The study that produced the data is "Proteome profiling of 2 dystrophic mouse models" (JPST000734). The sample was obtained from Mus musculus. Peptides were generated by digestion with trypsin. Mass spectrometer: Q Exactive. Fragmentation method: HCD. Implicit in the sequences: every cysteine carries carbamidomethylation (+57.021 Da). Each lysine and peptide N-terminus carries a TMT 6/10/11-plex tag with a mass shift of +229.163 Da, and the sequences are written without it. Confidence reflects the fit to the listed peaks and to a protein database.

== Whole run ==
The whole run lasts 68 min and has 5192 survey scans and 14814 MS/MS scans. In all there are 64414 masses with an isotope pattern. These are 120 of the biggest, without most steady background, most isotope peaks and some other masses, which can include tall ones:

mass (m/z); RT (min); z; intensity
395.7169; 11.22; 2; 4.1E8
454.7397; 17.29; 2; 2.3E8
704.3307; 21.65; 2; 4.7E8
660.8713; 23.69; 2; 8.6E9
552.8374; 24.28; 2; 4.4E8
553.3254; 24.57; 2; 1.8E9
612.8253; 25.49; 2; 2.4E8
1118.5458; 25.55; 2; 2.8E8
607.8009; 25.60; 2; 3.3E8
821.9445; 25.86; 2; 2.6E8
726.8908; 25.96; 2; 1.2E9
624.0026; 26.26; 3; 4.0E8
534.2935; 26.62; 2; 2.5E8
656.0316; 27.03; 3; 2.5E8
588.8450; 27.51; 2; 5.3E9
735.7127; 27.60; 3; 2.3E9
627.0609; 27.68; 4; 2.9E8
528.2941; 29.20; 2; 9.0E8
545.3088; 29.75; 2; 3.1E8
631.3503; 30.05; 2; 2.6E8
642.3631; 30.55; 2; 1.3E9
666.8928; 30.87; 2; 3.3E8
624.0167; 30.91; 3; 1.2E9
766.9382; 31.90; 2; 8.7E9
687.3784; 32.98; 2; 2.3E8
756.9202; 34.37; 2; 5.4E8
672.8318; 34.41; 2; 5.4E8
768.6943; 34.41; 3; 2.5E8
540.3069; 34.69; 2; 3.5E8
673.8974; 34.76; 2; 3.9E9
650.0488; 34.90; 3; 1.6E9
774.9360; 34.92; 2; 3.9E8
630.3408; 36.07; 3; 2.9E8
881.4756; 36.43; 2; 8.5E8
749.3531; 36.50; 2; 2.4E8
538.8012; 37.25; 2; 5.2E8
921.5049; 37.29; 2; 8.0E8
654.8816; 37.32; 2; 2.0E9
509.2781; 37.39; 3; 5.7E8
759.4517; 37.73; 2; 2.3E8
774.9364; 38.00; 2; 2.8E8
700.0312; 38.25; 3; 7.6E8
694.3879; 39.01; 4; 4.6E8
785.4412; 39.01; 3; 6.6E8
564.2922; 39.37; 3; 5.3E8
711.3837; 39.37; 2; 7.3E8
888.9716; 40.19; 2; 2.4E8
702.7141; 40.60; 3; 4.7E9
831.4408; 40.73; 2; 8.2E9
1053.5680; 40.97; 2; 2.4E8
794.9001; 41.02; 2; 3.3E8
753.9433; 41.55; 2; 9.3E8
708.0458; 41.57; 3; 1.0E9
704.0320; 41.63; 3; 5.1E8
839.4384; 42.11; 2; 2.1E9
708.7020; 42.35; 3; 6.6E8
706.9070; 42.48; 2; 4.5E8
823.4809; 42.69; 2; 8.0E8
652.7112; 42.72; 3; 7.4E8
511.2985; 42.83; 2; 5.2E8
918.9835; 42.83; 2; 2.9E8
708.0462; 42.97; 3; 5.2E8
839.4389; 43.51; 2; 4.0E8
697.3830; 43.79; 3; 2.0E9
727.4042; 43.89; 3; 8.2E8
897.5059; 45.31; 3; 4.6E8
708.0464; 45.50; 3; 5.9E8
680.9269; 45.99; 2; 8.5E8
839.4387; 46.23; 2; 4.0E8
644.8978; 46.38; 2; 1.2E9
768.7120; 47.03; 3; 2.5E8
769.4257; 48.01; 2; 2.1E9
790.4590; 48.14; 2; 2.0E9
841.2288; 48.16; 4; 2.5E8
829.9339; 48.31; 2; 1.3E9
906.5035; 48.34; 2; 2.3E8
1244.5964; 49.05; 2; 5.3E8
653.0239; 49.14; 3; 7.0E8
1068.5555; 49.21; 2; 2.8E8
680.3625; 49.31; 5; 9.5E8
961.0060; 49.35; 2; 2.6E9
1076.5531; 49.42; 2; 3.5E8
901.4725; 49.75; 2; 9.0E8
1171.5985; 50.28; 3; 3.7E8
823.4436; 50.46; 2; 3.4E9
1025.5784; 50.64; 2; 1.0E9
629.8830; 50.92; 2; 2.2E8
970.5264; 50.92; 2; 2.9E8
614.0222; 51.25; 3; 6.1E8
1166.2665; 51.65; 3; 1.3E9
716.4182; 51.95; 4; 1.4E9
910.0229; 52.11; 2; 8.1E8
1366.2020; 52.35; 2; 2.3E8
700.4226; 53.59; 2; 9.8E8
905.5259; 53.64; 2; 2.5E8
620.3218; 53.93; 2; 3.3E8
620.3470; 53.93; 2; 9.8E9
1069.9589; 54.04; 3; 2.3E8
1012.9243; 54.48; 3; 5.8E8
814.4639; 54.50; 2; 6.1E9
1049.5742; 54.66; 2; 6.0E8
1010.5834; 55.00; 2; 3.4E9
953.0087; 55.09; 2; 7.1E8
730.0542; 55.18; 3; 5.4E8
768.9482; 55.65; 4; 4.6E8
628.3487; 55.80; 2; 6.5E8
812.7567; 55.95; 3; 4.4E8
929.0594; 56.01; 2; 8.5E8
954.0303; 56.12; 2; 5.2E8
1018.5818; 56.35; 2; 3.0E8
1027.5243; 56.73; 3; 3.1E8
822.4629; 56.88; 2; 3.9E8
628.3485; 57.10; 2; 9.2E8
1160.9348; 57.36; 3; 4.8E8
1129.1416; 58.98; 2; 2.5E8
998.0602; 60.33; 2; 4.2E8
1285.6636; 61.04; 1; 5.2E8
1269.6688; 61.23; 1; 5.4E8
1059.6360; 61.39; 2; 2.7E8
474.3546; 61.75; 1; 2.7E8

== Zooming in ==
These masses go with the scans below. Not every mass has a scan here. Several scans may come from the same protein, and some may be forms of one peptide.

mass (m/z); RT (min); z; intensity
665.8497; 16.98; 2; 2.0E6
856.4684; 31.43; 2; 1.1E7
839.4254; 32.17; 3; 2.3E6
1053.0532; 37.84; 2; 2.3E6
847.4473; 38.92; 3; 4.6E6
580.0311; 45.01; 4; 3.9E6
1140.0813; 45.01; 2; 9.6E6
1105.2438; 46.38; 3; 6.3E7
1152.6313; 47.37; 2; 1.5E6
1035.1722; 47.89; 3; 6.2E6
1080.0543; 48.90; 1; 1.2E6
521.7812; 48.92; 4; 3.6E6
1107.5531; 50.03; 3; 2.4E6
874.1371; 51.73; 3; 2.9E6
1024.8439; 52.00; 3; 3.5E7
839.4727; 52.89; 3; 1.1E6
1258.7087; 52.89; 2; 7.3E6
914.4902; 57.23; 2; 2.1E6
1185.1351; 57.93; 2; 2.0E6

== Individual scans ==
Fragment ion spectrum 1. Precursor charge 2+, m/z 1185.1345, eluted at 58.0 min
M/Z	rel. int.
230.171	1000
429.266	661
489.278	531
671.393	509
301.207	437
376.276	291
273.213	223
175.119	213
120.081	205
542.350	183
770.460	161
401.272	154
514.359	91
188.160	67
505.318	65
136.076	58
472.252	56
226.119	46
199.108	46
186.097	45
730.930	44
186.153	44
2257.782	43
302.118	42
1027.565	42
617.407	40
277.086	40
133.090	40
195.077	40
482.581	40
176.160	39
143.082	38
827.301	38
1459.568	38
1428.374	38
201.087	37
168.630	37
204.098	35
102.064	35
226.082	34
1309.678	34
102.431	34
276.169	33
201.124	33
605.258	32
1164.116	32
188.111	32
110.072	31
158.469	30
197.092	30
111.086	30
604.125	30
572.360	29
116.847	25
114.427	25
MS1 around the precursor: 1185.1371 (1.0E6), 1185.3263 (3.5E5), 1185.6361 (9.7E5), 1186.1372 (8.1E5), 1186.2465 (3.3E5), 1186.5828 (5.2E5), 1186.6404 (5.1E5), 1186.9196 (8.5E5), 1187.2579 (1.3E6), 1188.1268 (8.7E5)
Fragment assignments: 175.12 y1 | 276.17 y2 | 489.28 y4 | 301.21 b1 | 429.27 b2 | 542.35 b3 | 671.39 b4 | 770.46 b5 | 1309.68 b10 | 472.25 y4-NH3 | 1027.57 b8-H2O | 273.21 a1 | 401.27 a2 | 514.36 a3 | 201.12 int VT | 136.08 Imm-Y | 230.17 tag ion
Possible identities:
- AQIEVTSSYTMLVIDNVTR - confident, 99%
From: Titin (Ttn, A2ASS6)

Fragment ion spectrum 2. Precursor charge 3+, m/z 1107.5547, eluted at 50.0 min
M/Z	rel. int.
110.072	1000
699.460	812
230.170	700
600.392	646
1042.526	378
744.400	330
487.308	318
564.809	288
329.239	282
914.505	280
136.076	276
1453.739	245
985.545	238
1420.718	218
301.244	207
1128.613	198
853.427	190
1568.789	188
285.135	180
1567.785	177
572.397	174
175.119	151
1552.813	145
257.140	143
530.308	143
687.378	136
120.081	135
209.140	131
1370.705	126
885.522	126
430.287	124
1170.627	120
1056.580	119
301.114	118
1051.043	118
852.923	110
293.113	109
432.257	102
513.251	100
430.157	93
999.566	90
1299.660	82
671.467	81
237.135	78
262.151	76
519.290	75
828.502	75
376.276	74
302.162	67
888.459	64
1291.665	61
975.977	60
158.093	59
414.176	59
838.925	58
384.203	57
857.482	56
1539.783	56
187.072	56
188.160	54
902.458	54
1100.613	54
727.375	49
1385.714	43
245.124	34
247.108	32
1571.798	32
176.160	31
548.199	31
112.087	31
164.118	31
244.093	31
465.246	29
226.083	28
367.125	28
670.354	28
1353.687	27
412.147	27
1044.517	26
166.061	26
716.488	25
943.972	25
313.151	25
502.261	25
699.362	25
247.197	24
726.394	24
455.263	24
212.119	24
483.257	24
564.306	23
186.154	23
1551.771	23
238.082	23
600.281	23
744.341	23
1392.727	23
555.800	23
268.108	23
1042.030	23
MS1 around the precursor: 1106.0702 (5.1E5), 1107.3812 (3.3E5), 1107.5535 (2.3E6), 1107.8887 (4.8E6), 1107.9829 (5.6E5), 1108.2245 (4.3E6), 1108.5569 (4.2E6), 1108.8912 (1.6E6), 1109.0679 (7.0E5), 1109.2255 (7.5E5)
Fragment assignments: 175.12 y1 | 262.15 y2 | 432.26 y4 | 519.29 y5 | 687.38 y7 | 744.40 y8 | 857.48 y9 | 914.51 y10 | 985.55 y11 | 1056.58 y12 | 1170.63 y13 | 1299.66 y14 | 1370.71 y15 | 329.24 b1 | 430.29 b2 | 487.31 b3 | 600.39 b4 | 699.46 b5 | 828.50 b6 | 885.52 b7 | 999.57 b8 | 1128.61 b9 | 1291.67 b10 | 1420.72 b11 | 1567.79 b12 | 852.92 b13^2 | 902.46 b14^2 | 975.98 b15^2 | 158.09 y1-NH3 | 245.12 y2-NH3 | 502.26 y5-NH3 | 670.35 y7-NH3 | 726.39 y8-H2O | 727.38 y8-NH3 | 1353.69 y15-NH3 | 1453.74 y16-CH4SO | 1552.81 y17-CH4SO | 301.24 a1 | 572.40 a4 | 671.47 a5 | 1100.61 a9 | 1392.73 a11 | 1539.78 a12 | 187.07 int EG | 209.14 int HV-CO | 226.08 int NE-H2O | 237.14 int HV | 244.09 int NE | 257.14 int FH-CO | 285.14 int FH | 293.11 int EY | 301.11 int EGN | 313.15 int GPAS | 384.20 int FHV | 414.18 int EFH | 430.16 int EGNE | 110.07 Imm-H | 112.09 Imm-R-NH3 | 120.08 Imm-F | 136.08 Imm-Y | 230.17 tag ion | 853.43 b13^2 13C | 1568.79 b12 13C
Possible identities:
- VTGLVEGNEYEFHVM[+15.9949]AENAAGIGPASGISR - confident, 99%
From: Titin (Ttn, A2ASS6)

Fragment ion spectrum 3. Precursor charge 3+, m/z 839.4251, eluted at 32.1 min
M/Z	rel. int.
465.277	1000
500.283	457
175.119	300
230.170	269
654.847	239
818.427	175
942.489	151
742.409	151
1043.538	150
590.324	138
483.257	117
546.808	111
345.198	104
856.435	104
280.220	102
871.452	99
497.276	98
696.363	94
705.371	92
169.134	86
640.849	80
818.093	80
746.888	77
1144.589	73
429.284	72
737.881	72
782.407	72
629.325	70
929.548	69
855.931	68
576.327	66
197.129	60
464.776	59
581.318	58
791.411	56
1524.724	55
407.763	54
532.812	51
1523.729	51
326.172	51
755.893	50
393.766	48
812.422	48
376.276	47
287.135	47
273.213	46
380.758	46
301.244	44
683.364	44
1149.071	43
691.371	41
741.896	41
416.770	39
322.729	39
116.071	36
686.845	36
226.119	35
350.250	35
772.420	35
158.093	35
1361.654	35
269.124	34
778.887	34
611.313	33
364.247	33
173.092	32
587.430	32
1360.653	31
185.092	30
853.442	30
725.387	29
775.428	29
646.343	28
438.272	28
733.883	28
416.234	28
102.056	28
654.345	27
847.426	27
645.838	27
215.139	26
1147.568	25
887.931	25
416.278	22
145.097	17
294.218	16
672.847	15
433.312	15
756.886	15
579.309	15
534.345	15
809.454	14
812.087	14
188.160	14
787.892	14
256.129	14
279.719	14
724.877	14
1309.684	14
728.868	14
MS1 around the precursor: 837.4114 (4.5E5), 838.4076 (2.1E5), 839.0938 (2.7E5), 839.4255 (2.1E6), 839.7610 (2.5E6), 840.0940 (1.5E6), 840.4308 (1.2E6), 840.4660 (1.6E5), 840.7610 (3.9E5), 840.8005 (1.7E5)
Fragment assignments: 175.12 y1 | 500.28 y4 | 629.33 y5 | 742.41 y6 | 871.45 y7 | 942.49 y8 | 1043.54 y9 | 1144.59 y10 | 1360.65 y12 | 1523.73 y13 | 587.43 b1 | 294.22 b1^2 | 322.73 b2^2 | 497.28 b5^2 | 686.85 b8^2 | 787.89 b10^2 | 887.93 b12^2 | 158.09 y1-NH3 | 287.14 y2-NH3 | 483.26 y4-NH3 | 611.31 y5-H2O | 725.39 y6-NH3 | 853.44 y7-H2O | 929.55 b5-CH4SO | 778.89 b10-H2O^2 | 818.09 precursor-CH4SO^3 | 326.17 int EPV | 102.06 Imm-E | 230.17 tag ion | 818.43 precursor-CH4SO^3 13C | 1361.65 y12 13C | 1524.72 y13 13C
Possible identities:
- KGM[+15.9949]SDYSETTAEIEPVER - confident, 99%
From: Titin (Ttn, A2ASS6)

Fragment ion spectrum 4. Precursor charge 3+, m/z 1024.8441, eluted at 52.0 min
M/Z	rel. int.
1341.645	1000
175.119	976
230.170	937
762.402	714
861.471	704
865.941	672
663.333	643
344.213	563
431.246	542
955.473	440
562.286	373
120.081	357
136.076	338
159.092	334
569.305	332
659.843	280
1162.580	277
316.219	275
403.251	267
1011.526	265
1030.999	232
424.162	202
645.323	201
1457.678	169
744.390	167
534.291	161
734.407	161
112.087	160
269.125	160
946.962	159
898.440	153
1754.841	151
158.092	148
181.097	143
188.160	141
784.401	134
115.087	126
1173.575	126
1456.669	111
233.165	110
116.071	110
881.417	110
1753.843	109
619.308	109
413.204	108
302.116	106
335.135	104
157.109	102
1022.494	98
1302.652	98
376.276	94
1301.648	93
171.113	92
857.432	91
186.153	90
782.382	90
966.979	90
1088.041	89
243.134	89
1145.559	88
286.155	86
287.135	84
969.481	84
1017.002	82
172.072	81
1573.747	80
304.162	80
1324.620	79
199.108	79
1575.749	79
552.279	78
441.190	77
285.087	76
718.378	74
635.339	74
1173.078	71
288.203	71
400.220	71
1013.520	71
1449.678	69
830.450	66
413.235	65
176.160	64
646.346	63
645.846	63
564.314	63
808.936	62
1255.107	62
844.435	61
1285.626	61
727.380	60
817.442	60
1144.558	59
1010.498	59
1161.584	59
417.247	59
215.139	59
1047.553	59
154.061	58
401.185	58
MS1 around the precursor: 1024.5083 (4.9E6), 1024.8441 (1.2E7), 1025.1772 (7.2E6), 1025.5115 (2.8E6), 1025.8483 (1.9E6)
Fragment assignments: 175.12 y1 | 304.16 y2 | 417.25 y3 | 564.31 y4 | 727.38 y5 | 784.40 y6 | 898.44 y7 | 1011.53 y8 | 1341.65 y12 | 1456.67 y13 | 1753.84 y16 | 955.47 y17^2 | 344.21 b1 | 431.25 b2 | 562.29 b3 | 663.33 b4 | 762.40 b5 | 861.47 b6 | 1047.55 b7 | 1162.58 b8 | 659.84 b9^2 | 865.94 b13^2 | 1031.00 b17^2 | 1144.56 b19^2 | 1173.08 b20^2 | 157.11 y1-H2O | 158.09 y1-NH3 | 287.14 y2-NH3 | 400.22 y3-NH3 | 881.42 y7-NH3 | 1324.62 y12-NH3 | 946.96 y17-NH3^2 | 413.24 b2-H2O | 645.32 b4-H2O | 744.39 b5-H2O | 1145.56 b8-NH3 | 1301.65 b9-NH3 | 857.43 b13-NH3^2 | 1022.49 b17-NH3^2 | 316.22 a1 | 403.25 a2 | 534.29 a3 | 635.34 a4 | 734.41 a5 | 171.11 int PT-CO | 172.07 int NG | 181.10 int PT-H2O | 199.11 int PT | 215.14 int EI-CO | 243.13 int EI | 286.16 int VW | 302.12 int WD | 335.14 int NGY | 401.19 int VWD | 413.20 int PTVD | 112.09 Imm-R-NH3 | 120.08 Imm-F | 136.08 Imm-Y | 159.09 Imm-W | 230.17 tag ion | 1173.58 b20^2 13C | 1302.65 b9-NH3 13C | 1457.68 y13 13C | 1754.84 y16 13C
Possible identities:
- NSMTVVWDRPTVDGGSEINGYFLER with an M+1 precursor - confident, 99%
From: Titin (Ttn, A2ASS6)

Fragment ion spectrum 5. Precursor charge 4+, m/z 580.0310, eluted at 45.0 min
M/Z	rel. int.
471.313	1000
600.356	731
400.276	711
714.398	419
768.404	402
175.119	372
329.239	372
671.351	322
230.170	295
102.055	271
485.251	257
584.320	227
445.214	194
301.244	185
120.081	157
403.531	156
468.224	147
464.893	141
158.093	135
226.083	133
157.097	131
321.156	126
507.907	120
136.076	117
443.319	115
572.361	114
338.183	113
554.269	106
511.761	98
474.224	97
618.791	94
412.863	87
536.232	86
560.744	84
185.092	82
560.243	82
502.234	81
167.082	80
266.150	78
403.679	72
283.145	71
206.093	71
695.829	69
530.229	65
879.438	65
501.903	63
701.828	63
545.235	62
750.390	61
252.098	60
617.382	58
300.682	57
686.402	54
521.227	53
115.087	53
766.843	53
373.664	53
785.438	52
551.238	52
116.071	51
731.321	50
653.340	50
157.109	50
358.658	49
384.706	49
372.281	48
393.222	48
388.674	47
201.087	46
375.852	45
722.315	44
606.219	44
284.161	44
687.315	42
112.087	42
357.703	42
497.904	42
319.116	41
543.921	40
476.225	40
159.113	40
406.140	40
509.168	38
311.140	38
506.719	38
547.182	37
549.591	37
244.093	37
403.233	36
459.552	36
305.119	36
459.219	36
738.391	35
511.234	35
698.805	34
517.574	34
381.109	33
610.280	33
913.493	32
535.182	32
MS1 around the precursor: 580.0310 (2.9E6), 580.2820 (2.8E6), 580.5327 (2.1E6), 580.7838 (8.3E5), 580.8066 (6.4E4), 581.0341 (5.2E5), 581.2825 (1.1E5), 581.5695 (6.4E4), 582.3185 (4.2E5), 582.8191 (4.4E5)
Fragment assignments: 175.12 y1 | 338.18 y2 | 485.25 y3 | 584.32 y4 | 671.35 y5 | 768.40 y6 | 384.71 y6^2 | 560.24 y9^2 | 731.32 y13^2 | 766.84 y14^2 | 329.24 b1 | 400.28 b2 | 471.31 b3 | 600.36 b4 | 714.40 b5 | 785.44 b6 | 913.49 b8 | 157.11 y1-H2O | 158.09 y1-NH3 | 321.16 y2-NH3 | 468.22 y3-NH3 | 653.34 y5-H2O | 750.39 y6-H2O | 551.24 y9-H2O^2 | 722.32 y13-H2O^2 | 301.24 a1 | 372.28 a2 | 443.32 a3 | 572.36 a4 | 686.40 a5 | 157.10 int GV | 167.08 int PS-H2O | 185.09 int PS | 201.09 int AE | 226.08 int EN-H2O | 244.09 int EN | 266.15 int PSV-H2O | 283.15 int FY-CO | 284.16 int PSV | 311.14 int FY | 102.06 Imm-E | 112.09 Imm-R-NH3 | 120.08 Imm-F | 136.08 Imm-Y | 230.17 tag ion | 560.74 y9^2 13C
Possible identities:
- VAAENAAGVGEPSEPSVFYR with a calcium ion in place of two protons (+37.947 Da) (unlocalised) - fairly confident, 90%
From: Titin (Ttn, A2ASS6)

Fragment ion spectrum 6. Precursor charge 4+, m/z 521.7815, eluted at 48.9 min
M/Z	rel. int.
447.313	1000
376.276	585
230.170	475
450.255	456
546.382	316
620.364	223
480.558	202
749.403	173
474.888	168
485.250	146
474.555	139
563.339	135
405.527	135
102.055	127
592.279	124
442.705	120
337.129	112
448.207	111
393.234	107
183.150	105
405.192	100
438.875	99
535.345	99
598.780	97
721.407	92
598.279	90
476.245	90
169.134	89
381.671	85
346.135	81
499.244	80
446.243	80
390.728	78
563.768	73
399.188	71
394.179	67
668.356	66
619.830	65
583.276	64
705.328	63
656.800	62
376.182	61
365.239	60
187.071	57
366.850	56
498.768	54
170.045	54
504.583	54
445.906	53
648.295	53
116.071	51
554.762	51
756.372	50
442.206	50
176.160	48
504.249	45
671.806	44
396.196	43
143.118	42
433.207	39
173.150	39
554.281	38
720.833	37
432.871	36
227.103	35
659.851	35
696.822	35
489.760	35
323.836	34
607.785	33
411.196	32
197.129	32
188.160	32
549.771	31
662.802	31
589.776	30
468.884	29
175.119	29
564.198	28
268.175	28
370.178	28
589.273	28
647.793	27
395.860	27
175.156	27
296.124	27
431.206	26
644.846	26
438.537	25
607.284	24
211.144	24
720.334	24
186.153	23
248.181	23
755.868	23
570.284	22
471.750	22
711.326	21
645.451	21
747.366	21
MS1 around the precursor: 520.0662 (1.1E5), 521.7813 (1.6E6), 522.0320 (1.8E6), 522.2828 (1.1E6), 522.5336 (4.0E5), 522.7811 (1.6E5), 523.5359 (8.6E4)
Fragment assignments: -
Possible identities: unidentified

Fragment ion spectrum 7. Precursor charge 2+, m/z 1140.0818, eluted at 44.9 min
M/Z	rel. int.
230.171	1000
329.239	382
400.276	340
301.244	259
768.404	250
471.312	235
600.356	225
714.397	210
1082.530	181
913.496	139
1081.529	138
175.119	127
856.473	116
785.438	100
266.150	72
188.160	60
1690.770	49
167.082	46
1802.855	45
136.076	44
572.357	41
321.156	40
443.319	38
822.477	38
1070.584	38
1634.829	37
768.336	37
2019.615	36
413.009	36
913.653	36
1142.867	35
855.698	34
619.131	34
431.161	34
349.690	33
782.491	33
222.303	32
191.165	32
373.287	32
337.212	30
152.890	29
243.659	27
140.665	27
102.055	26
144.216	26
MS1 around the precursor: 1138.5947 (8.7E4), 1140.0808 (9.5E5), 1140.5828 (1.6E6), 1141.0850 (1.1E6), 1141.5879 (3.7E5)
Relative to scan 5, this peptide measures about 37.95 Da lighter. The peaks in common include scan 5's b2, b3, b4, b5, b6, b8, y1 and y6.
Fragment assignments: 175.12 y1 | 768.40 y6 | 1081.53 y9 | 329.24 b1 | 400.28 b2 | 471.31 b3 | 600.36 b4 | 714.40 b5 | 785.44 b6 | 856.47 b7 | 913.50 b8 | 321.16 y2-NH3 | 301.24 a1 | 443.32 a3 | 572.36 a4 | 102.06 Imm-E | 136.08 Imm-Y | 230.17 tag ion | 1082.53 y9 13C
Possible identities:
- VAAENAAGVGEPSEPSVFYR - confident, 99%
From: Titin (Ttn, A2ASS6)

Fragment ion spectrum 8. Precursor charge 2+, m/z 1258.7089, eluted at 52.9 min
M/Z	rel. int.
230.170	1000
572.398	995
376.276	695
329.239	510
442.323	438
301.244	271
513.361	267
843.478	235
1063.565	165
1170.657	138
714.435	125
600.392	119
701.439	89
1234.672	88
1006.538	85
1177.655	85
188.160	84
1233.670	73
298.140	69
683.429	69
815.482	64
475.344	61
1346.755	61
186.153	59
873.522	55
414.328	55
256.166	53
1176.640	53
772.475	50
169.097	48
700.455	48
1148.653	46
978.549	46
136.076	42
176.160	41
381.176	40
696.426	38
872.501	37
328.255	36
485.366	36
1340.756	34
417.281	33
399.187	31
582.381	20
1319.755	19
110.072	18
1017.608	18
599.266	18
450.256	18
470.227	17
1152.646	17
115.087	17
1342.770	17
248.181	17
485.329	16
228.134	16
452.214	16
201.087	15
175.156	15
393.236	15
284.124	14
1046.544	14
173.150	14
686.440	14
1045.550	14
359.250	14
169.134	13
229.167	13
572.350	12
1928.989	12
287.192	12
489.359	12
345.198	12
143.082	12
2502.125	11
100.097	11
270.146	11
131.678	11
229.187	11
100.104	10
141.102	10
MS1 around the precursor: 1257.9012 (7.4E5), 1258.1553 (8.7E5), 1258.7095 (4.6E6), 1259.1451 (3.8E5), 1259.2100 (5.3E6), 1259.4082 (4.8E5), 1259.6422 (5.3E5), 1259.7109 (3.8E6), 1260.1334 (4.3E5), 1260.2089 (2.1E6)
Fragment assignments: 376.28 y1 | 475.34 y2 | 572.40 y3 | 701.44 y4 | 772.48 y5 | 873.52 y6 | 1170.66 y9 | 1340.76 y11 | 329.24 b1 | 442.32 b2 | 513.36 b3 | 600.39 b4 | 714.44 b5 | 843.48 b6 | 1006.54 b7 | 1063.57 b8 | 1176.64 b9 | 1233.67 b10 | 1346.76 b11 | 359.25 y1-NH3 | 683.43 y4-H2O | 1152.65 y9-H2O | 582.38 b4-H2O | 696.43 b5-H2O | 1045.55 b8-H2O | 1046.54 b8-NH3 | 301.24 a1 | 414.33 a2 | 485.37 a3 | 686.44 a5 | 815.48 a6 | 978.55 a7 | 1148.65 a9 | 141.10 int PA-CO | 169.10 int PA | 201.09 int AE | 228.13 int GIG | 298.14 int PAE | 399.19 int PAET | 470.23 int PAETA | 599.27 int PAETAE | 136.08 Imm-Y | 230.17 tag ion | 1234.67 b10 13C
Possible identities:
- VLASNEYGIGLPAETAEPVK - confident, 99%
From: Titin (Ttn, A2ASS6)

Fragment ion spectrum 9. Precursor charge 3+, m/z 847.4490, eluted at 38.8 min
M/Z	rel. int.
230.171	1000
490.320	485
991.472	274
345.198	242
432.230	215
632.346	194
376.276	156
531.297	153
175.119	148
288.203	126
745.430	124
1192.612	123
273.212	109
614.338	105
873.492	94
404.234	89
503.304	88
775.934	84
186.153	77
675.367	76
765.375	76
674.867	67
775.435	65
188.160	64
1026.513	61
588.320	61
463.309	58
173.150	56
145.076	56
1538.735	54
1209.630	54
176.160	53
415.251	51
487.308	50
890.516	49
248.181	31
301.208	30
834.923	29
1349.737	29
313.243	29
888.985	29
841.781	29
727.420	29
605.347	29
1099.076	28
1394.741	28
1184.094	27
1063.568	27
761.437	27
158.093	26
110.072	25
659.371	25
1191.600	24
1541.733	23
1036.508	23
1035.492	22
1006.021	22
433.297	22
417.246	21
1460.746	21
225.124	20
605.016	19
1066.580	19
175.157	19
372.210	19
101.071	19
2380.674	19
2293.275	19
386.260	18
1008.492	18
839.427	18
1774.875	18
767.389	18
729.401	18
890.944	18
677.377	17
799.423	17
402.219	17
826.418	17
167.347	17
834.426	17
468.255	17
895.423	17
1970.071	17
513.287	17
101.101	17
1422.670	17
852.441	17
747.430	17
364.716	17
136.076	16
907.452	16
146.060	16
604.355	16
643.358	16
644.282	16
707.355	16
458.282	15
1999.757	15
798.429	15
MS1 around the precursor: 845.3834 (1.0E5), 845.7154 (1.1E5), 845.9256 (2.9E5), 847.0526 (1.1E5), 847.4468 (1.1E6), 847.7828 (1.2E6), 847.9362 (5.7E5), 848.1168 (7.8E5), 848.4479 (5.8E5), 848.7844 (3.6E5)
Fragment assignments: 376.28 y1 | 433.30 y2 | 490.32 y3 | 605.35 y4 | 765.38 y5 | 991.47 y7 | 674.87 y8^2 | 834.43 y10^2 | 345.20 b1 | 432.23 b2 | 531.30 b3 | 632.35 b4 | 745.43 b5 | 873.49 b6 | 1063.57 b7 | 1192.61 b8 | 775.44 b9^2 | 588.32 y4-NH3 | 1460.75 y9-NH3 | 513.29 b3-H2O | 614.34 b4-H2O | 727.42 b5-H2O | 404.23 a2 | 503.30 a3 | 604.36 a4 | 487.31 int EK | 101.07 Imm-Q | 230.17 tag ion | 675.37 y8^2 13C | 775.93 b9^2 13C | 834.92 y10^2 13C
Possible identities:
- DSVTLQW[+3.9949]EKPECDGGK - fairly confident, 90%
From: Titin (Ttn, A2ASS6)

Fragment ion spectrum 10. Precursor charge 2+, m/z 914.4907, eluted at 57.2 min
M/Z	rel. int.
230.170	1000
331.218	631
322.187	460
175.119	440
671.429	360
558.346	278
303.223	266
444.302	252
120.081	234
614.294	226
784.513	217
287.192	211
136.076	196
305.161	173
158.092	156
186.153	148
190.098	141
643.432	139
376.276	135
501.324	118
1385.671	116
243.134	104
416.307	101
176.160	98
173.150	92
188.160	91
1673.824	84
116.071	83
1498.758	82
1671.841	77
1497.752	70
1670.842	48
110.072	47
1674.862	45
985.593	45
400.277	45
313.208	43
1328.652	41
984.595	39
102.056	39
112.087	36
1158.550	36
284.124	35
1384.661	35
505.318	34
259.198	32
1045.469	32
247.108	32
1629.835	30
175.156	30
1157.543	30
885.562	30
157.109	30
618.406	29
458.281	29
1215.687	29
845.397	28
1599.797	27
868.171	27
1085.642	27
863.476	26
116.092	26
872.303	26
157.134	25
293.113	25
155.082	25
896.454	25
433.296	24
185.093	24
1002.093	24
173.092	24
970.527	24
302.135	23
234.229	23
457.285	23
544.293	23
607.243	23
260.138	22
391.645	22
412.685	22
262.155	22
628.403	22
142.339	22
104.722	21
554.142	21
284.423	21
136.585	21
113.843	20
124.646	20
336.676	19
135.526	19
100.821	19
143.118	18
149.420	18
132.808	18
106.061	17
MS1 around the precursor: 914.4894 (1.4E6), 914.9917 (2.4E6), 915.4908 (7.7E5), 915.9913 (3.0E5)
Fragment assignments: 175.12 y1 | 322.19 y2 | 614.29 y4 | 1157.54 y9 | 1497.75 y13 | 331.22 b1 | 444.30 b2 | 501.32 b3 | 558.35 b4 | 671.43 b5 | 784.51 b6 | 984.60 b8 | 1085.64 b9 | 157.11 y1-H2O | 158.09 y1-NH3 | 305.16 y2-NH3 | 303.22 a1 | 416.31 a2 | 643.43 a5 | 155.08 int AT-H2O | 173.09 int AT | 243.13 int LE | 284.12 int EAT-H2O | 293.11 int EY | 302.14 int EAT | 102.06 Imm-E | 112.09 Imm-R-NH3 | 120.08 Imm-F | 136.08 Imm-Y | 230.17 tag ion | 985.59 b8 13C | 1158.55 y9 13C | 1498.76 y13 13C
Possible identities:
- TIGGLLEATEYEFR - confident, 99%
From: Titin (Ttn, A2ASS6)

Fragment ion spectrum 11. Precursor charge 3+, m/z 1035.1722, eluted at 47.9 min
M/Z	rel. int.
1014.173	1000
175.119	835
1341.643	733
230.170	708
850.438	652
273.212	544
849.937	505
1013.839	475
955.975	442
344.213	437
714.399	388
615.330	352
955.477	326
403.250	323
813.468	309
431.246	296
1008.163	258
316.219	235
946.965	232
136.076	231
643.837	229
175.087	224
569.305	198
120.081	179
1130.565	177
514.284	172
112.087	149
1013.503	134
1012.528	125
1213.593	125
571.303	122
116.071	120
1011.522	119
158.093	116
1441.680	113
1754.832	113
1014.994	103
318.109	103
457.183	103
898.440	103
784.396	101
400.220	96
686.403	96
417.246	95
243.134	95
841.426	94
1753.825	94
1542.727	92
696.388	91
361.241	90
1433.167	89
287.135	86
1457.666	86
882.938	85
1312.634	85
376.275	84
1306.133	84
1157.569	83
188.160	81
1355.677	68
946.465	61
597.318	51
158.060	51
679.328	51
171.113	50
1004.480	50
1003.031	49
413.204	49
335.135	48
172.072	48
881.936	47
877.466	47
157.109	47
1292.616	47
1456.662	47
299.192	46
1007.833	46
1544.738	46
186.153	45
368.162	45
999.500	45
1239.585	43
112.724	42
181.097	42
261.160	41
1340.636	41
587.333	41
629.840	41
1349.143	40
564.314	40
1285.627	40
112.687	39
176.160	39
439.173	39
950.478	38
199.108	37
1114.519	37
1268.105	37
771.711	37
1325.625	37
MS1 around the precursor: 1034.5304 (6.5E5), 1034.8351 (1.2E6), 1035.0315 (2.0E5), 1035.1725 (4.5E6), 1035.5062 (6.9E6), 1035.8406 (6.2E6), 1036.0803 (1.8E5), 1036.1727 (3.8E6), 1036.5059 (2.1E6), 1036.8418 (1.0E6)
Fragment assignments: 175.12 y1 | 417.25 y3 | 564.31 y4 | 784.40 y6 | 898.44 y7 | 1011.52 y8 | 1341.64 y12 | 1456.66 y13 | 1753.83 y16 | 955.48 y17^2 | 344.21 b1 | 431.25 b2 | 679.33 b4 | 877.47 b6 | 881.94 b13^2 | 157.11 y1-H2O | 158.09 y1-NH3 | 287.14 y2-NH3 | 400.22 y3-NH3 | 946.47 y17-H2O^2 | 946.97 y17-NH3^2 | 1004.48 y18-NH3^2 | 514.28 b3-CH4SO | 615.33 b4-CH4SO | 714.40 b5-CH4SO | 813.47 b6-CH4SO | 1130.57 b8-CH4SO | 316.22 a1 | 403.25 a2 | 1013.84 precursor-CH4SO^3 | 335.14 int NGY | 368.16 int GYF | 413.20 int PTVD | 112.09 Imm-R-NH3 | 120.08 Imm-F | 136.08 Imm-Y | 230.17 tag ion | 955.98 y17^2 13C | 1012.53 y8 13C | 1014.17 precursor-CH4SO^3 13C | 1754.83 y16 13C
Possible identities:
- NSM[+15.9949]TVVW[+15.9949]DRPTVDGGSEINGYFLER - leaning, 70%
From: Titin (Ttn, A2ASS6), if the peptide is right

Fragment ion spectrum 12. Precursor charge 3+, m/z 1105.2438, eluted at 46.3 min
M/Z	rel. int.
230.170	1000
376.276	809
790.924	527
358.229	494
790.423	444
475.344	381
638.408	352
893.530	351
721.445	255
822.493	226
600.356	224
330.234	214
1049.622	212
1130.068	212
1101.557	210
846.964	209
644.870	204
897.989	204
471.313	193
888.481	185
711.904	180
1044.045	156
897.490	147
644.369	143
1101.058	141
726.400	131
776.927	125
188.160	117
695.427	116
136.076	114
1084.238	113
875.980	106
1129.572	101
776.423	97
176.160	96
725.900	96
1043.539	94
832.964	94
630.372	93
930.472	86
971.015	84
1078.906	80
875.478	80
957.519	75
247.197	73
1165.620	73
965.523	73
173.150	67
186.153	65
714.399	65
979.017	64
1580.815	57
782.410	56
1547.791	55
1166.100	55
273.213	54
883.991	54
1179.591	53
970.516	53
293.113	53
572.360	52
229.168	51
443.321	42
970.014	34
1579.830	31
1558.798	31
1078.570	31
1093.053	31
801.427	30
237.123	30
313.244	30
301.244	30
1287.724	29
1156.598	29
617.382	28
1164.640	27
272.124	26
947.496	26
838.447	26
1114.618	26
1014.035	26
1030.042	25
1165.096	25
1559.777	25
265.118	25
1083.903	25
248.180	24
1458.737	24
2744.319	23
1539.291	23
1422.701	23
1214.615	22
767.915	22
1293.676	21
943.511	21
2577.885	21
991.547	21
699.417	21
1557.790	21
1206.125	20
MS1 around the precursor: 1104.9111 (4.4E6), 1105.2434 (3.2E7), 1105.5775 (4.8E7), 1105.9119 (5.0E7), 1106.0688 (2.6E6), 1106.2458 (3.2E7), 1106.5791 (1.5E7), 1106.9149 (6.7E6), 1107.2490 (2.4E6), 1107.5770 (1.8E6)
Fragment assignments: 376.28 y1 | 475.34 y2 | 638.41 y3 | 957.52 y6 | 358.23 b1 | 471.31 b2 | 600.36 b3 | 714.40 b4 | 801.43 b5 | 930.47 b6 | 1287.72 b7 | 644.37 b7^2 | 725.90 b8^2 | 1579.83 b9 | 790.42 b9^2 | 846.96 b10^2 | 897.49 b11^2 | 979.02 b12^2 | 1043.54 b13^2 | 1101.06 b14^2 | 1129.57 b15^2 | 1214.62 b17^2 | 721.45 y4-CH4SO | 822.49 y5-CH4SO | 893.53 y6-CH4SO | 1049.62 y8-CH4SO | 1164.64 y9-CH4SO | 1557.79 y12-CH4SO | 838.45 b10-NH3^2 | 888.48 b11-H2O^2 | 970.01 b12-H2O^2 | 970.52 b12-NH3^2 | 330.23 a1 | 443.32 a2 | 572.36 a3 | 1083.90 precursor-CH4SO^3 | 237.12 int TY-CO | 265.12 int TY | 272.12 int DGV | 293.11 int YE | 136.08 Imm-Y | 230.17 tag ion | 644.87 b7^2 13C | 726.40 b8^2 13C | 790.92 b9^2 13C | 897.99 b11^2 13C | 971.02 b12-NH3^2 13C | 1044.05 b13^2 13C | 1101.56 b14^2 13C | 1130.07 b15^2 13C | 1558.80 y12-CH4SO 13C
Possible identities:
- QLENSEKYEITYEDGVATM[+15.9949]YVK - confident, 99%
From: Titin (Ttn, A2ASS6)

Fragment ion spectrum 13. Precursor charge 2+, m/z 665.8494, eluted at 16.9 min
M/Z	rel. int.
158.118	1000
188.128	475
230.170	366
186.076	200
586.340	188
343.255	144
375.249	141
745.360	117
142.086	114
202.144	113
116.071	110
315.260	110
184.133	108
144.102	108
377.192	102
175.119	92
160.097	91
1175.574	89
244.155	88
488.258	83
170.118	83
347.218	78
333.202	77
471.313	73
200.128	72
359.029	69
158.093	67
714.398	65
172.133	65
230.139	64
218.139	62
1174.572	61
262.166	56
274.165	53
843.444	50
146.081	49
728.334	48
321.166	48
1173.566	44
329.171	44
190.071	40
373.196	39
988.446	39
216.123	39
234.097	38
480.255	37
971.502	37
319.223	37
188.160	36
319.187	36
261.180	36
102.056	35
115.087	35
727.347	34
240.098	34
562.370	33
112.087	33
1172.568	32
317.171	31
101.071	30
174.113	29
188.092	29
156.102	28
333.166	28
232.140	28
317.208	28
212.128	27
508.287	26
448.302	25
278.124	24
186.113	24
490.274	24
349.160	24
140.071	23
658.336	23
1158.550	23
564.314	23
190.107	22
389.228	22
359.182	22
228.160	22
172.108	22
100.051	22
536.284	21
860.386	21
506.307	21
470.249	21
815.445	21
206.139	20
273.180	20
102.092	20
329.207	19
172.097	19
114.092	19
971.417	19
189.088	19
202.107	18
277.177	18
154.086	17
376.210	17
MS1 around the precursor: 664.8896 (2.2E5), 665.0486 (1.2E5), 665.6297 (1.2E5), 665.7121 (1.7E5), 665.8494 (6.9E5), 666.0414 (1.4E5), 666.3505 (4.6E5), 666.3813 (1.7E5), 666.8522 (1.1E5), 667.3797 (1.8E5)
Fragment assignments: 175.12 y1 | 232.14 y2 | 488.26 y4 | 745.36 y6 | 860.39 y7 | 988.45 y8 | 343.26 b1 | 471.31 b2 | 586.34 b3 | 714.40 b4 | 843.44 b5 | 971.50 b6 | 158.09 y1-NH3 | 470.25 y4-H2O | 727.35 y6-H2O | 728.33 y6-NH3 | 971.42 y8-NH3 | 315.26 a1 | 815.45 a5 | 101.07 Imm-Q | 102.06 Imm-E | 112.09 Imm-R-NH3 | 230.17 tag ion
Possible identities:
- IQN[+0.9840]QEQQGR - confident, 99%
From: Titin (Ttn, A2ASS6)

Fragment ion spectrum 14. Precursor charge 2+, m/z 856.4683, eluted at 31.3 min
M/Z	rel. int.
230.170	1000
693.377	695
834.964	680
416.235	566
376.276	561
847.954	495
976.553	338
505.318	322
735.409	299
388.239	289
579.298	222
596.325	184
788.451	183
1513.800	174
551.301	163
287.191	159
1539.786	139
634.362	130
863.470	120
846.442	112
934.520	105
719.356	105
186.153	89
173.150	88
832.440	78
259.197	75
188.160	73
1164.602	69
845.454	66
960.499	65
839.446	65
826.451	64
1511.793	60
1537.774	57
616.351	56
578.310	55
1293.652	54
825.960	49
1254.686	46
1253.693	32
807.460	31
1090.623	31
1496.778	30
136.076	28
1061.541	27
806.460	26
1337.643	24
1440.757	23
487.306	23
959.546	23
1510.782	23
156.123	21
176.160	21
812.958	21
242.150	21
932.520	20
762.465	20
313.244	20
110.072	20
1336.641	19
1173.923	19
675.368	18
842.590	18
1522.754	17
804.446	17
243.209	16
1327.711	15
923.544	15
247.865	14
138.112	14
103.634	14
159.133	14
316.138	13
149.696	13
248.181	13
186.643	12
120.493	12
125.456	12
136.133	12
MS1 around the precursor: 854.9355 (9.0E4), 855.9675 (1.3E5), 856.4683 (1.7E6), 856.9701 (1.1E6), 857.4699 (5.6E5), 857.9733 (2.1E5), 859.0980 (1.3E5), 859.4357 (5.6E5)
Fragment assignments: 376.28 y1 | 505.32 y2 | 634.36 y3 | 287.19 b1 | 416.24 b2 | 579.30 b3 | 487.31 y2-H2O | 616.35 y3-H2O | 846.44 y5-H2O | 960.50 b6-NH3 | 1061.54 b7-NH3 | 259.20 a1 | 388.24 a2 | 551.30 a3 | 847.95 precursor-NH3^2 | 136.08 Imm-Y | 230.17 tag ion
Possible identities:
- GEYRLQ[+0.9840]TEEK - tentative, 45%
- GEYRLQTEEK with an M+1 precursor - tentative, 45%
Either deamidation, or the instrument picked a heavier isotope.
From: Titin (Ttn, A2ASS6)

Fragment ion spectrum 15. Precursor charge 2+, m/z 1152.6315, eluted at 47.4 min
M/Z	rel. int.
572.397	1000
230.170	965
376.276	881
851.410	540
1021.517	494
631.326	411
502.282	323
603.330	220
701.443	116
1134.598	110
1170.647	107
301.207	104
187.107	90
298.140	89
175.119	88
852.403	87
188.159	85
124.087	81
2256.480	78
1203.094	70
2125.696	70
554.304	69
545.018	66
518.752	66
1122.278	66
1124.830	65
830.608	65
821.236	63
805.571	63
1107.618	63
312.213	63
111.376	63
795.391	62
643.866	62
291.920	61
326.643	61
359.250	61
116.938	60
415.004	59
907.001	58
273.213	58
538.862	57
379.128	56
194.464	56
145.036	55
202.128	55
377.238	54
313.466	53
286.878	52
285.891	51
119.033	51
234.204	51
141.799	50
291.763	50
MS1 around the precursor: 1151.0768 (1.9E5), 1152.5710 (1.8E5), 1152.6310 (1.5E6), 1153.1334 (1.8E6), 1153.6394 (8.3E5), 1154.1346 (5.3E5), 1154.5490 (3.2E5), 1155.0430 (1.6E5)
Compared with scan 8, the neutral mass is about 212.15 Da lighter. Recurring here: that scan's y1, y3, y4 and y9. Shifted by that mass: that scan's b3 to 301.21 (b1 here), b5 to 502.28 (b3 here), b6 to 631.33 (b4 here), b8 to 851.41 (b6 here), b10 to 1021.52 (b8 here).
Fragment assignments: 376.28 y1 | 572.40 y3 | 701.44 y4 | 1170.65 y9 | 301.21 b1 | 502.28 b3 | 631.33 b4 | 851.41 b6 | 1021.52 b8 | 1134.60 b9 | 359.25 y1-NH3 | 273.21 a1 | 603.33 a4 | 298.14 int PAE | 230.17 tag ion
Possible identities:
- ASNEYGIGLPAETAEPVK - confident, 99%
From: Titin (Ttn, A2ASS6)

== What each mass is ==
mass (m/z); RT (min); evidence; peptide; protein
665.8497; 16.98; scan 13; IQN[+0.9840]QEQQGR; Ttn
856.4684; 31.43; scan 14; GEYRLQ[+0.9840]TEEK (uncertain); Ttn
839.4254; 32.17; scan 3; KGM[+15.9949]SDYSETTAEIEPVER; Ttn
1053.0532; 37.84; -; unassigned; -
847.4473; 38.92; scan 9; DSVTLQW[+3.9949]EKPECDGGK; Ttn
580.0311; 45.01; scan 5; VAAENAAGVGEPSEPSVFYR plus a calcium ion in place of two protons (+37.947 Da), site not determined; Ttn
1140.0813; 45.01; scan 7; VAAENAAGVGEPSEPSVFYR; Ttn
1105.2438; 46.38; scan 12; QLENSEKYEITYEDGVATM[+15.9949]YVK; Ttn
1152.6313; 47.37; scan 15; ASNEYGIGLPAETAEPVK; Ttn
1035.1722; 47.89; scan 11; NSM[+15.9949]TVVW[+15.9949]DRPTVDGGSEINGYFLER (uncertain); Ttn, if the peptide is right
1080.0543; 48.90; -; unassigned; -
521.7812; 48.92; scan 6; unassigned; -
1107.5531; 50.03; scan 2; VTGLVEGNEYEFHVM[+15.9949]AENAAGIGPASGISR; Ttn
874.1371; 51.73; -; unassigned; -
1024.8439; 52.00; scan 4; NSMTVVWDRPTVDGGSEINGYFLER with an M+1 precursor; Ttn
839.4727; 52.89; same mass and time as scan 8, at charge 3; VLASNEYGIGLPAETAEPVK; Ttn
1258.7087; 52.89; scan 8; VLASNEYGIGLPAETAEPVK; Ttn
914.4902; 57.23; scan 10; TIGGLLEATEYEFR; Ttn
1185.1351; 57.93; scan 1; AQIEVTSSYTMLVIDNVTR; Ttn

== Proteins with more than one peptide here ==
- Scans 1, 2, 3, 4, 5, 7, 8, 9, 10, 12, 13, 14 and 15: 12 peptides of Titin (Ttn, A2ASS6). These scans cover residues 26765-26784, 26941-26959, 27061-27080, 28869-28893, 30003-30032, 31212-31229, 32234-32249, 32280-32293, 33397-33418, 33741-33750 and 35158-35166 of its 35213 residues. Scan 11 may belong here too.